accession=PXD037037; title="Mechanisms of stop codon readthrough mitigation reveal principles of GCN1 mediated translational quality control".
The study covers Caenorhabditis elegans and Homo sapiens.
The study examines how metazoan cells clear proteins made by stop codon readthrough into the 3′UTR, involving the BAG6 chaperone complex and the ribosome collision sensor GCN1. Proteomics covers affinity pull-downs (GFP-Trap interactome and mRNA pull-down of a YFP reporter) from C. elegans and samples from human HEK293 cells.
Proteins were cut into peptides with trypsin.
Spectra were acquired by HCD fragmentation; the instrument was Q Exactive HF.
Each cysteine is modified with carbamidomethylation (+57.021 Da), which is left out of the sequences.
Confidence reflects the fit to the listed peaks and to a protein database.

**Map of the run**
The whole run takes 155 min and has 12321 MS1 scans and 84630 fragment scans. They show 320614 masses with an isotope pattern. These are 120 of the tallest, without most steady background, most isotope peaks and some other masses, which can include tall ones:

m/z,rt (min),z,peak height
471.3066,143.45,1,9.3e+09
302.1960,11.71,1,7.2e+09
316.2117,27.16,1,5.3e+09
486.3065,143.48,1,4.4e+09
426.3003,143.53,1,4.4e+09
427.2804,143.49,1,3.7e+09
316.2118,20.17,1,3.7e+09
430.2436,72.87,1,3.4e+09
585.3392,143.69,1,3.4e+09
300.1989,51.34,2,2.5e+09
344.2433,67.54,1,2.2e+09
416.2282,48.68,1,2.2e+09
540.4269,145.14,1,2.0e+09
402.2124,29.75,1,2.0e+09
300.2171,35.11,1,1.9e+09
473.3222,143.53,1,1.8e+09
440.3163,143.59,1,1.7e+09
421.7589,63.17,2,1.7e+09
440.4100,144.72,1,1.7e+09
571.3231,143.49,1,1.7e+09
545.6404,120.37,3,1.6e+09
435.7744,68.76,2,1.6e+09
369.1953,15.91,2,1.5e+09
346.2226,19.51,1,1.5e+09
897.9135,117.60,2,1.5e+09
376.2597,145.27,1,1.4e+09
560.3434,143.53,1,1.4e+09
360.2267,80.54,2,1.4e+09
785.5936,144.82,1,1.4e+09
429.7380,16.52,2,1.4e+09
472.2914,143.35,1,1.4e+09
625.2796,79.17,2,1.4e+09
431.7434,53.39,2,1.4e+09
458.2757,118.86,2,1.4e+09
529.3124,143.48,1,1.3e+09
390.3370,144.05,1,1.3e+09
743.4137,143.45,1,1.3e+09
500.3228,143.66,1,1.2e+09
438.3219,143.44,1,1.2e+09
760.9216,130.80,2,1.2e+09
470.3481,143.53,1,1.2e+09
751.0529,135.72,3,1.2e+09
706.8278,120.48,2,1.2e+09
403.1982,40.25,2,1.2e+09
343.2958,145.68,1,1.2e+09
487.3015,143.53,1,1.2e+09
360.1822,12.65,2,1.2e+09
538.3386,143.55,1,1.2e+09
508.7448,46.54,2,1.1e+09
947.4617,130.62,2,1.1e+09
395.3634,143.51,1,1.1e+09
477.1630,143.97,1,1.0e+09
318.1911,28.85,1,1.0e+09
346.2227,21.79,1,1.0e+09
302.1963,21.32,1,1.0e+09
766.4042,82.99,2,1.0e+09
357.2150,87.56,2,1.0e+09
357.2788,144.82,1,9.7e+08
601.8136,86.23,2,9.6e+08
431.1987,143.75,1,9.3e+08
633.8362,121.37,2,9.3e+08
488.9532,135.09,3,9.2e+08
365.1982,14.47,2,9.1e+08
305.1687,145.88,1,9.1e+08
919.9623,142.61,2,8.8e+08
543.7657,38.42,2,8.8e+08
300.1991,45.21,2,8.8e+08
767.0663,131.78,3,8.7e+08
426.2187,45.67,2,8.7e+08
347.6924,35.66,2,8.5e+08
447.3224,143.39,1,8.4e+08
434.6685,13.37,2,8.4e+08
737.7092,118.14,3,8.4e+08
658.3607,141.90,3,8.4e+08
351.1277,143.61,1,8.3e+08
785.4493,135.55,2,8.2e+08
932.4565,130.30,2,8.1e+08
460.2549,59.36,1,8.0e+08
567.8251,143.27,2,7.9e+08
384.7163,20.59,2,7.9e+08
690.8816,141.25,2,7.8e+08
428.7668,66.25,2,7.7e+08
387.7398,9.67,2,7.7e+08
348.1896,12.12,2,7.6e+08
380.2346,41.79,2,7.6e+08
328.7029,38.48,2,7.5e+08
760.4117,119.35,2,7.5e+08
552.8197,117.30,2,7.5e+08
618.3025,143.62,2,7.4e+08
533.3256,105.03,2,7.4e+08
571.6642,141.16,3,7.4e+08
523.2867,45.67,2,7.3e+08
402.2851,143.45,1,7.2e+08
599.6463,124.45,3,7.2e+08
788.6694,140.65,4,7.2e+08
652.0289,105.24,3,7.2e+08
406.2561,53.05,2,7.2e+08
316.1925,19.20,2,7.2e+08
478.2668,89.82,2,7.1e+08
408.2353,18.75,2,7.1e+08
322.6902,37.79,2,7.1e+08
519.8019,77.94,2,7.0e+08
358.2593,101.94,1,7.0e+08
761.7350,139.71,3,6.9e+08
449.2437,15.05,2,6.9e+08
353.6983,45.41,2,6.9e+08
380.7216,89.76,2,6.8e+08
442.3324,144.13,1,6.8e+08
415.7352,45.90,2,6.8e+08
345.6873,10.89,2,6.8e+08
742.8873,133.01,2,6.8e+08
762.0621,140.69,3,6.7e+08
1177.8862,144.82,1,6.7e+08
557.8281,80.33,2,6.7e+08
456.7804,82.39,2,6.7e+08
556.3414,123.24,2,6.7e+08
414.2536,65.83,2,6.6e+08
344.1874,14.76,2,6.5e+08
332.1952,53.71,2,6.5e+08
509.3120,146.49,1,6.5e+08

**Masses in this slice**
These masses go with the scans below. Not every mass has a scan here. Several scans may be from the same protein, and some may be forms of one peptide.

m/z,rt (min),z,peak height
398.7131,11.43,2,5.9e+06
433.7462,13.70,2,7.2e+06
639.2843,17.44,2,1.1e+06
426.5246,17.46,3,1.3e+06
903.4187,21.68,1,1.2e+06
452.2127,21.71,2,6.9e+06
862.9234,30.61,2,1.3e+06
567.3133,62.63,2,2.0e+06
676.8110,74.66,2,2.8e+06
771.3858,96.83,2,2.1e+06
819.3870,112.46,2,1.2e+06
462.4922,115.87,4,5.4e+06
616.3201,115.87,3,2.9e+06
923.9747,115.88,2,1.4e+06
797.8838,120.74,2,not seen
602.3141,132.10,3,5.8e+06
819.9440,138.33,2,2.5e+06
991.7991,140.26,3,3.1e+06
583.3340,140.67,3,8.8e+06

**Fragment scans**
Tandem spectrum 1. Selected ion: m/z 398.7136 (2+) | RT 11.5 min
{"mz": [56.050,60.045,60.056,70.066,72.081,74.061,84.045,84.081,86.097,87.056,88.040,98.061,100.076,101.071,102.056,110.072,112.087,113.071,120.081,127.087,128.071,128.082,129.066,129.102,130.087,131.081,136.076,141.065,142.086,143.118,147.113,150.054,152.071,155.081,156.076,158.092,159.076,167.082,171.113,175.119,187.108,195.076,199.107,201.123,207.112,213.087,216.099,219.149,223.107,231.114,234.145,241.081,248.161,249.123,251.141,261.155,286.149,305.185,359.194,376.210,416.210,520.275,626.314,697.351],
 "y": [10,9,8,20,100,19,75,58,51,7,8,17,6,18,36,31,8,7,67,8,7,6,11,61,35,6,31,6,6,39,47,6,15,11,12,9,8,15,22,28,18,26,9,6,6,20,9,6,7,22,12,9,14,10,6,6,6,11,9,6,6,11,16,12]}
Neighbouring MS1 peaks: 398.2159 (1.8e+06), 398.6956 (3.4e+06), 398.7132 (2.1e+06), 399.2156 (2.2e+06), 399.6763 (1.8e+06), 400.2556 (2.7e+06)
Fragment assignments:
147.11 → y1 +K
248.16 → y2 +T
626.31 → y5 +SYQ
697.35 → y6 +A
171.11 → b2 +VA
129.10 → y1-H2O
130.09 → y1-NH3
359.19 → y3-NH3
143.12 → a2
60.05 → immonium S
72.08 → immonium V
74.06 → immonium T
84.05 → immonium Q-NH3
84.08 → immonium K-NH3
101.07 → immonium Q
136.08 → immonium Y
Peptide: VASYQTK (prob. 0.90)

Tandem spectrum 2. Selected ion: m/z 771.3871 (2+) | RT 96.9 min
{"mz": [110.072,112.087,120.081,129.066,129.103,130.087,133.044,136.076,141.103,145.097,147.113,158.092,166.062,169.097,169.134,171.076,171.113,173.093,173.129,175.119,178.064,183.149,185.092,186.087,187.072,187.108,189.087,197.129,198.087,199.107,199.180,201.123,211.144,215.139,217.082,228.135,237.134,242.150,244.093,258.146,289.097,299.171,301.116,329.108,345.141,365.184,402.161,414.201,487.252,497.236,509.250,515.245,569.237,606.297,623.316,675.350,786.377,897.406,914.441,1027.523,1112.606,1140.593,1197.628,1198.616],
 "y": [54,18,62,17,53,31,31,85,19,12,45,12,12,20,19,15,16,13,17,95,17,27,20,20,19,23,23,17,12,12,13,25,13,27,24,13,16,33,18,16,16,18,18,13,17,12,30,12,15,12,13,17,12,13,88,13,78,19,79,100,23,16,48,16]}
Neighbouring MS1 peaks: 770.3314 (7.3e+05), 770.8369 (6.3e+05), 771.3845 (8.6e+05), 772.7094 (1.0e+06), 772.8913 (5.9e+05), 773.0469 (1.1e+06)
Fragment assignments:
175.12 → y1 +R
623.32 → y5
786.38 → y6 +Y
914.44 → y7 +Q
1027.52 → y8 +L
1197.63 → y10 +GL
217.08 → b2 +TD
345.14 → b3 +Q
402.16 → b4 +G
515.25 → b5 +L
158.09 → y1-NH3
897.41 → y7-NH3
497.24 → b5-H2O
189.09 → a2
487.25 → a5
171.11 → internal-GL
186.09 → internal-QG
242.15 → internal-LQ
244.09 → internal-DQ
299.17 → internal-QGL
301.12 → internal-DQG
414.20 → internal-DQGL
112.09 → immonium R-NH3
136.08 → immonium Y
Peptide: TDQGLLQYPYSTR (prob. 0.99)

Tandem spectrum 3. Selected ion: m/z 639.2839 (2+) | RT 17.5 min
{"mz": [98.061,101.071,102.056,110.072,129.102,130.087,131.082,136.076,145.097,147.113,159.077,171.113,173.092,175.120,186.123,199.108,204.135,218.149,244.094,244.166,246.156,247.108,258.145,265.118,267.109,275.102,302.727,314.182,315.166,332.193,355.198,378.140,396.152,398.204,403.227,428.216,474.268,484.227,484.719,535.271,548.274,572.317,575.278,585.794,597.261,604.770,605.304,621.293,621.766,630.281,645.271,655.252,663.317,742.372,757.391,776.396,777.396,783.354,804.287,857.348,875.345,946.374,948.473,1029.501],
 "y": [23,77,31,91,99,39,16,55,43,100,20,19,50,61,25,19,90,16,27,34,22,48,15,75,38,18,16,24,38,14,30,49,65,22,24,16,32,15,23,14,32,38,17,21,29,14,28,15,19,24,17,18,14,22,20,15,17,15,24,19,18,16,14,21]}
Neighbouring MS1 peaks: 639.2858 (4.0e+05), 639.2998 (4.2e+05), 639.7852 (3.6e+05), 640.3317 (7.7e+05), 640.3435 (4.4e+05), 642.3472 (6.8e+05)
Fragment assignments:
147.11 → y1 +K
204.14 → y2 +G
332.19 → y3 +Q
403.23 → y4 +A
474.27 → y5 +A
605.30 → y6 +M
742.37 → y7 +H
804.29 → b6
875.35 → b7 +A
946.37 → b8 +A
129.10 → y1-H2O
130.09 → y1-NH3
186.12 → y2-H2O
314.18 → y3-H2O
315.17 → y3-NH3
484.23 → y9-H2O++
484.72 → y9-NH3++
275.10 → b2-H2O
655.25 → b5-H2O
102.06 → a1
265.12 → a2
630.28 → p-H2O++
101.07 → immonium Q
110.07 → immonium H
136.08 → immonium Y
Peptide: EYQDHMAAQGK (prob. 0.99)

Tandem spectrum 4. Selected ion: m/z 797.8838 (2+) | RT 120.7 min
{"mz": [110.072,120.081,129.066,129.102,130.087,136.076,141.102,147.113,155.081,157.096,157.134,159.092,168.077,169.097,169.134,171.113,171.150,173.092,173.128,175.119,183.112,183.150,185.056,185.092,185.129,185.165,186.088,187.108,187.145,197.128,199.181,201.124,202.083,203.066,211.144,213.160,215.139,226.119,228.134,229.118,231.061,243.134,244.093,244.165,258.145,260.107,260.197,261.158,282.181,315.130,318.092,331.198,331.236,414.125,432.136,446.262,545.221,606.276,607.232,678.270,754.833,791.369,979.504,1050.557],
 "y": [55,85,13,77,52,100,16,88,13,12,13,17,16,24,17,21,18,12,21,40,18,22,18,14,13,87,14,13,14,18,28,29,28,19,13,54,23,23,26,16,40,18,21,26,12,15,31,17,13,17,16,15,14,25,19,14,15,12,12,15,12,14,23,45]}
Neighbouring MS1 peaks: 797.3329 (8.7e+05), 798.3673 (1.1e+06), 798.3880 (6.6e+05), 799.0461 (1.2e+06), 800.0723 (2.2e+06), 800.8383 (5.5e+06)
Fragment assignments:
147.11 → y1 +K
260.20 → y2 +I
979.50 → y8
1050.56 → y9 +A
231.06 → b2 +DD
318.09 → b3 +S
432.14 → b4 +N
545.22 → b5 +I
129.10 → y1-H2O
130.09 → y1-NH3
414.13 → b4-H2O
203.07 → a2
136.08 → immonium Y
Peptide: DDSNIANYEEAIIK (prob. 0.99)

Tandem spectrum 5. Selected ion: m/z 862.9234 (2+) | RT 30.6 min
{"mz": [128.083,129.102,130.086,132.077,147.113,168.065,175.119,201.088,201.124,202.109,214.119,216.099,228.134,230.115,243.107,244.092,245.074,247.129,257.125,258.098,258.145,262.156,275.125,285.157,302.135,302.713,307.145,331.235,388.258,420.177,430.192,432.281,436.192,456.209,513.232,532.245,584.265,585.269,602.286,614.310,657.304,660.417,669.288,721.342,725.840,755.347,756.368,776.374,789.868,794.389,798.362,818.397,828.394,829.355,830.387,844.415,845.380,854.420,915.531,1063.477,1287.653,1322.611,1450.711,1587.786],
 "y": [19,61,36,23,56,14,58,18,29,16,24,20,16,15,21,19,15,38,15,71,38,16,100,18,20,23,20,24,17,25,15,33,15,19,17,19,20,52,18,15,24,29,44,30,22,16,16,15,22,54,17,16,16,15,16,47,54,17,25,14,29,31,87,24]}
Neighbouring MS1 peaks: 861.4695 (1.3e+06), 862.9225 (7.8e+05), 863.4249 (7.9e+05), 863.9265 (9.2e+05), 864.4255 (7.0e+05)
Fragment assignments:
147.11 → y1 +K
388.26 → y3 +LQ
915.53 → y7
1287.65 → y10 +EQD
1450.71 → y11 +Y
1587.79 → y12 +H
794.39 → y12++
275.13 → b2 +HH
669.29 → b10++
725.84 → b11++ +L
789.87 → b12++ +Q
129.10 → y1-H2O
130.09 → y1-NH3
258.15 → y2-NH3
420.18 → b3-H2O
247.13 → a2
854.42 → p-NH3++
Peptide: HHYEQDREIELQK (prob. 0.99)

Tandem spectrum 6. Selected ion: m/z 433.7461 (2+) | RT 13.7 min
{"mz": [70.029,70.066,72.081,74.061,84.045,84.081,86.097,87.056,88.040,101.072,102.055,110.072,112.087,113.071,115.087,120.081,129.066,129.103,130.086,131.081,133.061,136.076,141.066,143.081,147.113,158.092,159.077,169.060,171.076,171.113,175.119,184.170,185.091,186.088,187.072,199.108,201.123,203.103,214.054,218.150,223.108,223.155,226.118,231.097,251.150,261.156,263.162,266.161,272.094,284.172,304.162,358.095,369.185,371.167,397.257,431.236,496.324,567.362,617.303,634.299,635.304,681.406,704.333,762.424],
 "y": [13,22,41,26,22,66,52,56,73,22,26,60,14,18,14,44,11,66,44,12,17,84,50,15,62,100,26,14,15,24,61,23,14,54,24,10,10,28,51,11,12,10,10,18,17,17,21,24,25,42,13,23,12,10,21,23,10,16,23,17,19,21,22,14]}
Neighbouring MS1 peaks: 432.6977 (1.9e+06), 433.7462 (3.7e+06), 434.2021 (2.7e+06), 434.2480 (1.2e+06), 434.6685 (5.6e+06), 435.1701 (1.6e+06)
Fragment assignments:
147.11 → y1 +K
284.17 → y2 +H
397.26 → y3 +L
496.32 → y4 +V
567.36 → y5 +A
681.41 → y6 +N
186.09 → b2 +NA
371.17 → b4 +NA
129.10 → y1-H2O
130.09 → y1-NH3
266.16 → y2-H2O
169.06 → b2-NH3
87.06 → a1
158.09 → a2
72.08 → immonium V
84.08 → immonium K-NH3
86.10 → immonium L/I
110.07 → immonium H
Peptide: NANAVLHK (prob. 0.99)

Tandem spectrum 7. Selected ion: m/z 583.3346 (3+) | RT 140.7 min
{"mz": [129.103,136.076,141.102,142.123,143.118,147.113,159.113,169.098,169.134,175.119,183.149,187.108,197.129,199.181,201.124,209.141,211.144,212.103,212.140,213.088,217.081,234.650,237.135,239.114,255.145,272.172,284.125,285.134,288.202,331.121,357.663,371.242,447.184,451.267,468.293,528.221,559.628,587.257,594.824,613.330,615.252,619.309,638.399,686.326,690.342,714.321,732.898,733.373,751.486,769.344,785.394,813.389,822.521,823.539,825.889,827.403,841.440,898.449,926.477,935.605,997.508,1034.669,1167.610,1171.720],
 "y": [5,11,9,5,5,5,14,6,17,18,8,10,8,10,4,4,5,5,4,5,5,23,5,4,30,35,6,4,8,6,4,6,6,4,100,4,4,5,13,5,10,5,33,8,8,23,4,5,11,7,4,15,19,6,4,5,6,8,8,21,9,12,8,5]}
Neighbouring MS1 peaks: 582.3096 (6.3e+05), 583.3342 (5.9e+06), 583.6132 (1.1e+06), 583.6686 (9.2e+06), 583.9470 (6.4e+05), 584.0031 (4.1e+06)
Fragment assignments:
175.12 → y1 +R
272.17 → y2 +P
371.24 → y3 +V
468.29 → y4 +P
234.65 → y4++
638.40 → y6 +GL
751.49 → y7 +L
822.52 → y8 +A
935.61 → y9 +I
1034.67 → y10 +V
187.11 → b2 +VS
714.32 → b6
357.66 → b6++
813.39 → b7 +V
926.48 → b8 +I
997.51 → b9 +A
1167.61 → b11 +LG
255.15 → y2-NH3
451.27 → y4-NH3
169.10 → b2-H2O
159.11 → a2
686.33 → a6
785.39 → a7
169.13 → internal-PV-CO
183.15 → internal-LP-CO
197.13 → internal-PV
209.14 → internal-HV-CO
211.14 → internal-LP
217.08 → internal-SE
237.14 → internal-HV
285.13 → internal-FH
528.22 → internal-ENFH
Peptide: VSENFHVIALGLPVPR (prob. 0.99)

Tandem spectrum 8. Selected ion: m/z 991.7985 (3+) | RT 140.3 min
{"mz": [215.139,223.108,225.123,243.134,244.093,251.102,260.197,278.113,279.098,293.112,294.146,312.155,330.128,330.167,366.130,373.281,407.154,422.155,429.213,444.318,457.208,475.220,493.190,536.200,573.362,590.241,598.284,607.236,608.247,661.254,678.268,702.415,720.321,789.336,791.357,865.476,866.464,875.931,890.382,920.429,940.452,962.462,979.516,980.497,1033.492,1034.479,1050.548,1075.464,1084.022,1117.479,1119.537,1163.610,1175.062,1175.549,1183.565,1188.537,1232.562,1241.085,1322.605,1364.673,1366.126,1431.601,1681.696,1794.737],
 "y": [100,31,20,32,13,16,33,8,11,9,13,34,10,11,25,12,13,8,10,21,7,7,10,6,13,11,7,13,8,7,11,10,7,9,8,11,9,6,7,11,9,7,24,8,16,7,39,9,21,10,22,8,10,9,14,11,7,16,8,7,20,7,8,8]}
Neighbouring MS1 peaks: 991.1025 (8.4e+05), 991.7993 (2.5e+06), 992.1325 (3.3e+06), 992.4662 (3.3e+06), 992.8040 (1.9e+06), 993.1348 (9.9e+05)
Relative to scan 4, this peptide measures about 1378.62 Da heavier. The peaks in common include scan 4's y2, y8 and y9.
Fragment assignments:
260.20 → y2 +IK
373.28 → y3 +I
444.32 → y4 +A
573.36 → y5 +E
702.42 → y6 +E
865.48 → y7 +Y
979.52 → y8 +N
1050.55 → y9 +A
1163.61 → y10 +I
875.93 → y15++
940.45 → y16++ +E
1033.49 → y17++ +W
1084.02 → y18++ +T
1119.54 → y19++ +A
1183.57 → y20++ +Q
1241.09 → y21++ +D
1322.61 → y22++ +Y
1366.13 → y23++ +S
243.13 → b2 +EL
330.17 → b3 +S
608.25 → b5 +YD
1175.06 → y20-NH3++
1232.56 → y21-NH3++
225.12 → b2-H2O
312.16 → b3-H2O
475.22 → b4-H2O
590.24 → b5-H2O
789.34 → b7-H2O
890.38 → b8-H2O
215.14 → a2
223.11 → internal-SY-CO
244.09 → internal-DQ
251.10 → internal-SY
278.11 → internal-NY
279.10 → internal-YD
293.11 → internal-YE
330.13 → internal-EEA
366.13 → internal-SYD
407.15 → internal-YDQ
422.16 → internal-YEE
493.19 → internal-YEEA
536.20 → internal-NYEE
Peptide: ELSYDQATWERDDSNIANYEEAIIK (prob. 0.99)

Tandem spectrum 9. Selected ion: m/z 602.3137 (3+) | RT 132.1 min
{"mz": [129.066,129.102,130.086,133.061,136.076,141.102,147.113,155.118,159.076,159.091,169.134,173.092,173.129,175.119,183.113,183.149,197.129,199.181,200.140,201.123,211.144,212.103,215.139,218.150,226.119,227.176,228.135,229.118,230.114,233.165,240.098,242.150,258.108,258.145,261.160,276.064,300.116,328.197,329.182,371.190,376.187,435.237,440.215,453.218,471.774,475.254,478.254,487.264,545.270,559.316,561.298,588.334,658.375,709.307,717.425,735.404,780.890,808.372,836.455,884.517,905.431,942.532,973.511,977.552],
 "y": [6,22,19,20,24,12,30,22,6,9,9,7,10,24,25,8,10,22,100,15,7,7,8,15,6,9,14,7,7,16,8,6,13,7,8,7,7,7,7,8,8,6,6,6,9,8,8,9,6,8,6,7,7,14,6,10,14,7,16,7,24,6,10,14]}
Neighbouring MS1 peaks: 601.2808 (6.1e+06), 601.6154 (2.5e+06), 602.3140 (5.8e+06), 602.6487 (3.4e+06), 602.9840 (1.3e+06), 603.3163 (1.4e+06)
Fragment assignments:
147.11 → y1 +K
218.15 → y2 +A
475.25 → y4 +EQ
588.33 → y5 +L
735.40 → y6 +F
836.46 → y7 +T
973.51 → y8 +H
487.26 → y8++
228.14 → b2 +NI
129.10 → y1-H2O
130.09 → y1-NH3
201.12 → y2-NH3
329.18 → y3-NH3
478.25 → y8-H2O++
780.89 → y13-NH3++
200.14 → a2
328.20 → a3
371.19 → internal-IQE
Peptide: NIQELSFHTFLEQAK (prob. 0.99)

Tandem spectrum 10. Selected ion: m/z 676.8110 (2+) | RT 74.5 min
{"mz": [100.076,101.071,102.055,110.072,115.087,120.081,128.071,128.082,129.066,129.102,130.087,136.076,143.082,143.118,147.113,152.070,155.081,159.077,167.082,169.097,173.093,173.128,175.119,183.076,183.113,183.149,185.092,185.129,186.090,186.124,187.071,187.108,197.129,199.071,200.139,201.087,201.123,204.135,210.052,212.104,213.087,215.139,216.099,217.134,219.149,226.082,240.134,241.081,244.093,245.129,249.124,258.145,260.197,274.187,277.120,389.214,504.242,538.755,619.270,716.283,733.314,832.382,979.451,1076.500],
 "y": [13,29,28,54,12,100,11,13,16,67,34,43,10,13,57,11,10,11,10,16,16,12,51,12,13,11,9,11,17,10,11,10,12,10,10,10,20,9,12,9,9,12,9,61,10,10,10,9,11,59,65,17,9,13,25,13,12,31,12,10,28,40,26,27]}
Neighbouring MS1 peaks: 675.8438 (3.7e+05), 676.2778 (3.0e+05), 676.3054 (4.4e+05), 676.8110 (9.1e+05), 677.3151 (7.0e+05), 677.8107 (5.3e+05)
Fragment assignments:
147.11 → y1 +K
389.21 → y3 +NQ
504.24 → y4 +D
619.27 → y5 +D
733.31 → y6 +N
832.38 → y7 +V
979.45 → y8 +F
1076.50 → y9 +P
538.76 → y9++
277.12 → b2 +FE
129.10 → y1-H2O
130.09 → y1-NH3
258.15 → y2-NH3
716.28 → y6-NH3
249.12 → a2
101.07 → immonium Q
102.06 → immonium E
120.08 → immonium F
Peptide: FEPFVNDDNQK (prob. 0.99)

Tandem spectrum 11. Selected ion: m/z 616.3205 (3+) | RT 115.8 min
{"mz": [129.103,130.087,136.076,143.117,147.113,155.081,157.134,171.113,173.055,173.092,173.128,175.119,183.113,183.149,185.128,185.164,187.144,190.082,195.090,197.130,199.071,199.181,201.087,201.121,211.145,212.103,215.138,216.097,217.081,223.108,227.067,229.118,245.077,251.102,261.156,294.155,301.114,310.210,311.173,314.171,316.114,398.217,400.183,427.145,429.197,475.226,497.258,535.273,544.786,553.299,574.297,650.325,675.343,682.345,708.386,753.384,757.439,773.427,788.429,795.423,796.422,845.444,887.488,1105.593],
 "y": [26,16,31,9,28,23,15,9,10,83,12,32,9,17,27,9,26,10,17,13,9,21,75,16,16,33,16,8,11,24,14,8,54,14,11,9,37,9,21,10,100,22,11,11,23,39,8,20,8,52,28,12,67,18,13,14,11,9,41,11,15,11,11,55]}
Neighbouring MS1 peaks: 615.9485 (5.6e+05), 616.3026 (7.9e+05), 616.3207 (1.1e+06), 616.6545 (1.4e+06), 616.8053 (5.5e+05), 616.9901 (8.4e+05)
Fragment assignments:
147.11 → y1 +K
261.16 → y2 +N
398.22 → y3 +H
535.27 → y4 +H
682.35 → y5 +F
795.42 → y6 +L
1105.59 → y9 +PNV
553.30 → y9++
201.09 → b2 +AE
316.11 → b3 +D
129.10 → y1-H2O
130.09 → y1-NH3
544.79 → y9-NH3++
427.15 → b4-H2O
173.09 → a2
311.17 → internal-PNV
314.17 → internal-EAL
429.20 → internal-DEAL
708.39 → internal-PNVLFH
Peptide: AEDEALIPNVLFHHNK (prob. 0.99)

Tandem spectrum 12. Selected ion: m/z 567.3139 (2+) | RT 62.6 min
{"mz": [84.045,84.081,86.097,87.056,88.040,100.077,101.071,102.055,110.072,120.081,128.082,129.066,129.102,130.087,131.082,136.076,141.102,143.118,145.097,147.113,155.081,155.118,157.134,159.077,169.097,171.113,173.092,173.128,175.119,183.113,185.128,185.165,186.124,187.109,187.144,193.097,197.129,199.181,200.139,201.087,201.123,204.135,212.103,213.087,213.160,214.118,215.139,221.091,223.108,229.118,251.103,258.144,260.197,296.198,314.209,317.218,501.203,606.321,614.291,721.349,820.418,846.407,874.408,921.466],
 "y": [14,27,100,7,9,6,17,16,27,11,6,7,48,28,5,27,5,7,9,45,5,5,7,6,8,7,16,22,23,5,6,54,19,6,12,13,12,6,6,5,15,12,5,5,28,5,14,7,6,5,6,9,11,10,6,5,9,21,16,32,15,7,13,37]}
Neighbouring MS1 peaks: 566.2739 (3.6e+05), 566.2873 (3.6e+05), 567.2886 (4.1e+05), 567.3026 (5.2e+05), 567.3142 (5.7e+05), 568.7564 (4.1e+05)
Fragment assignments:
175.12 → y1 +R
606.32 → y6
721.35 → y7 +D
820.42 → y8 +V
921.47 → y9 +T
213.16 → b2 +VL
314.21 → b3 +T
296.20 → b3-H2O
185.17 → a2
258.14 → internal-GSI
86.10 → immonium L/I
88.04 → immonium D
Peptide: VLTVDSSGSIR (prob. 0.99)

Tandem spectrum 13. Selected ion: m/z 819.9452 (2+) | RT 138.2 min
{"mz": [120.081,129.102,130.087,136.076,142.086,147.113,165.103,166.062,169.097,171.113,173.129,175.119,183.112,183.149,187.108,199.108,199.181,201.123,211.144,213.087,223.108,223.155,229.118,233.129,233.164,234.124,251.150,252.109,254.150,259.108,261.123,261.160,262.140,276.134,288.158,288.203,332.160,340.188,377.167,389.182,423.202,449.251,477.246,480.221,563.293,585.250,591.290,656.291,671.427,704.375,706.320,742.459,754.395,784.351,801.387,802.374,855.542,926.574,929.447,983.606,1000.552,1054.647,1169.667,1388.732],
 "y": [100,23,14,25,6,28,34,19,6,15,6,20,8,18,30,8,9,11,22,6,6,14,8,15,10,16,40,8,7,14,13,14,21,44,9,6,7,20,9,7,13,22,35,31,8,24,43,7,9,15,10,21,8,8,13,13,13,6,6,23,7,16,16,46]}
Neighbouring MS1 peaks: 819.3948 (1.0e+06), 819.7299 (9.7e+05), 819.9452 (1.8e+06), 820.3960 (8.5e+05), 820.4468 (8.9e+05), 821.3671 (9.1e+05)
Fragment assignments:
175.12 → y1 +R
288.20 → y2 +L
1000.55 → y8
1388.73 → y11 +PYQ
251.15 → b2 +LH
754.40 → y12-H2O++
223.16 → a2
136.08 → immonium Y
Peptide: LHPYQLEGLNWLR (prob. 0.85) or LHPYQLEGINWLR (prob. 0.05)
I/L variants: identical fragment masses.

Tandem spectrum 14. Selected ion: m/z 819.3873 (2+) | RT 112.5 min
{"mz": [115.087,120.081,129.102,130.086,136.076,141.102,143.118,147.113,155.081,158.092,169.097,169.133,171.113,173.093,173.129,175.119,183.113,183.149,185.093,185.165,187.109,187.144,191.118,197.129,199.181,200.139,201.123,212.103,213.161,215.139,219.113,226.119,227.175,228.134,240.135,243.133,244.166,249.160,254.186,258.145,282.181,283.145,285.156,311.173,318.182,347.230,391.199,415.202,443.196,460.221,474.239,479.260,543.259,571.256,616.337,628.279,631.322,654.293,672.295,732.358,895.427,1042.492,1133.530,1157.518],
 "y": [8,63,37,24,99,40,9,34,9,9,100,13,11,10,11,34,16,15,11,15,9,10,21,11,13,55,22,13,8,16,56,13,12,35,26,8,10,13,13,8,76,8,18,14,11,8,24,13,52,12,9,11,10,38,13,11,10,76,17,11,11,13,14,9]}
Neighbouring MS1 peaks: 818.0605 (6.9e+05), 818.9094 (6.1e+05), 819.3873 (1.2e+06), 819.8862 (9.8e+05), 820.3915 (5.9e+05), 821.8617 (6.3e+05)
Fragment assignments:
147.11 → y1 +K
631.32 → y5
732.36 → y6 +T
895.43 → y7 +Y
1042.49 → y8 +F
1157.52 → y9 +D
219.11 → b2 +FA
318.18 → b3 +V
129.10 → y1-H2O
130.09 → y1-NH3
258.15 → y2-NH3
191.12 → a2
120.08 → immonium F
136.08 → immonium Y
Peptide: FAVYDFYTNQNQK (prob. 0.99)

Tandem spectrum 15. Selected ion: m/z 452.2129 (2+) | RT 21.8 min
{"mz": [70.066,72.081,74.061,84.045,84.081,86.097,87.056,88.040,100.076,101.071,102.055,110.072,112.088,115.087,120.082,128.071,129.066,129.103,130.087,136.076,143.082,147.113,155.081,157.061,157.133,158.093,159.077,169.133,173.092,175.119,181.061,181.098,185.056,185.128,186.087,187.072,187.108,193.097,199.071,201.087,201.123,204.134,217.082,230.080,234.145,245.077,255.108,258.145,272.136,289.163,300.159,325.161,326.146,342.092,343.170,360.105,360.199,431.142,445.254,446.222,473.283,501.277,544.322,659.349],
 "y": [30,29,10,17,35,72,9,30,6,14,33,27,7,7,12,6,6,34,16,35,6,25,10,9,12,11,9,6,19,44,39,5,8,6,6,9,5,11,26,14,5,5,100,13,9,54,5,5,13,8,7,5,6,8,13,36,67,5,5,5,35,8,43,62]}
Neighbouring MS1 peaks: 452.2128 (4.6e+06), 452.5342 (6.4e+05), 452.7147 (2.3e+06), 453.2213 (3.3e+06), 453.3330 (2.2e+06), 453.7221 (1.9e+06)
Fragment assignments:
175.12 → y1 +R
289.16 → y2 +N
360.20 → y3 +A
473.28 → y4 +I
544.32 → y5 +A
659.35 → y6 +D
245.08 → b2 +DE
360.11 → b3 +D
431.14 → b4 +A
158.09 → y1-NH3
272.14 → y2-NH3
343.17 → y3-NH3
342.09 → b3-H2O
88.04 → a1
217.08 → a2
157.13 → internal-AI-CO
159.08 → internal-DA-CO
185.13 → internal-AI
186.09 → internal-AN
187.07 → internal-DA
84.05 → immonium E-H2O
86.10 → immonium L/I
87.06 → immonium N
102.06 → immonium E
112.09 → immonium R-NH3
Peptide: DEDAIANR (prob. 0.99)

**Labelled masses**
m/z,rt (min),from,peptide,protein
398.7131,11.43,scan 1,VASYQTK,let-418
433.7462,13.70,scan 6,NANAVLHK,let-418
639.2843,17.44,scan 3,EYQDHMAAQGK,let-418
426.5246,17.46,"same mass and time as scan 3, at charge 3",EYQDHMAAQGK,let-418
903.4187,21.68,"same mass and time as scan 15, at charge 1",DEDAIANR,let-418
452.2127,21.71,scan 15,DEDAIANR,let-418
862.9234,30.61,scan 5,HHYEQDREIELQK,let-418
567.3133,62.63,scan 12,VLTVDSSGSIR,vwa-8
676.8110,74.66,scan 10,FEPFVNDDNQK,tank-1
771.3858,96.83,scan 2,TDQGLLQYPYSTR,vwa-8
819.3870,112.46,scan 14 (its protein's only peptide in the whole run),FAVYDFYTNQNQK,CUB_2 domain-containing protein (Q21464) (rests on one peptide)
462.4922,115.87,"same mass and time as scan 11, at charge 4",AEDEALIPNVLFHHNK,vwa-8
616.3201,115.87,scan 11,AEDEALIPNVLFHHNK,vwa-8
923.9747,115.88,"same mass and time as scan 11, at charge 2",AEDEALIPNVLFHHNK,vwa-8
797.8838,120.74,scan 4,DDSNIANYEEAIIK,let-418
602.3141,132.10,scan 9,NIQELSFHTFLEQAK,vwa-8
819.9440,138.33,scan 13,LHPYQLEGLNWLR,let-418 (or a close relative)
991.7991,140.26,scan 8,ELSYDQATWERDDSNIANYEEAIIK,let-418
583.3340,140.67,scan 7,VSENFHVIALGLPVPR,vwa-8

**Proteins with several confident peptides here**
- Scans 1, 3, 4, 5, 6, 8, 13 and 15: 8 peptides of Protein let-418 (let-418, G5EBZ4). These scans cover residues 142-152, 513-537, 602-614, 1167-1173, 1207-1219, 1647-1654 and 1702-1709 of its 1829 residues. 1 of the peptides could also come from a close relative.
- Scans 2, 7, 9, 11 and 12: 5 peptides of VWFA domain-containing protein (vwa-8, Q19346). These scans cover residues 205-220, 238-252, 686-701, 912-924 and 1393-1403 of its 1804 residues.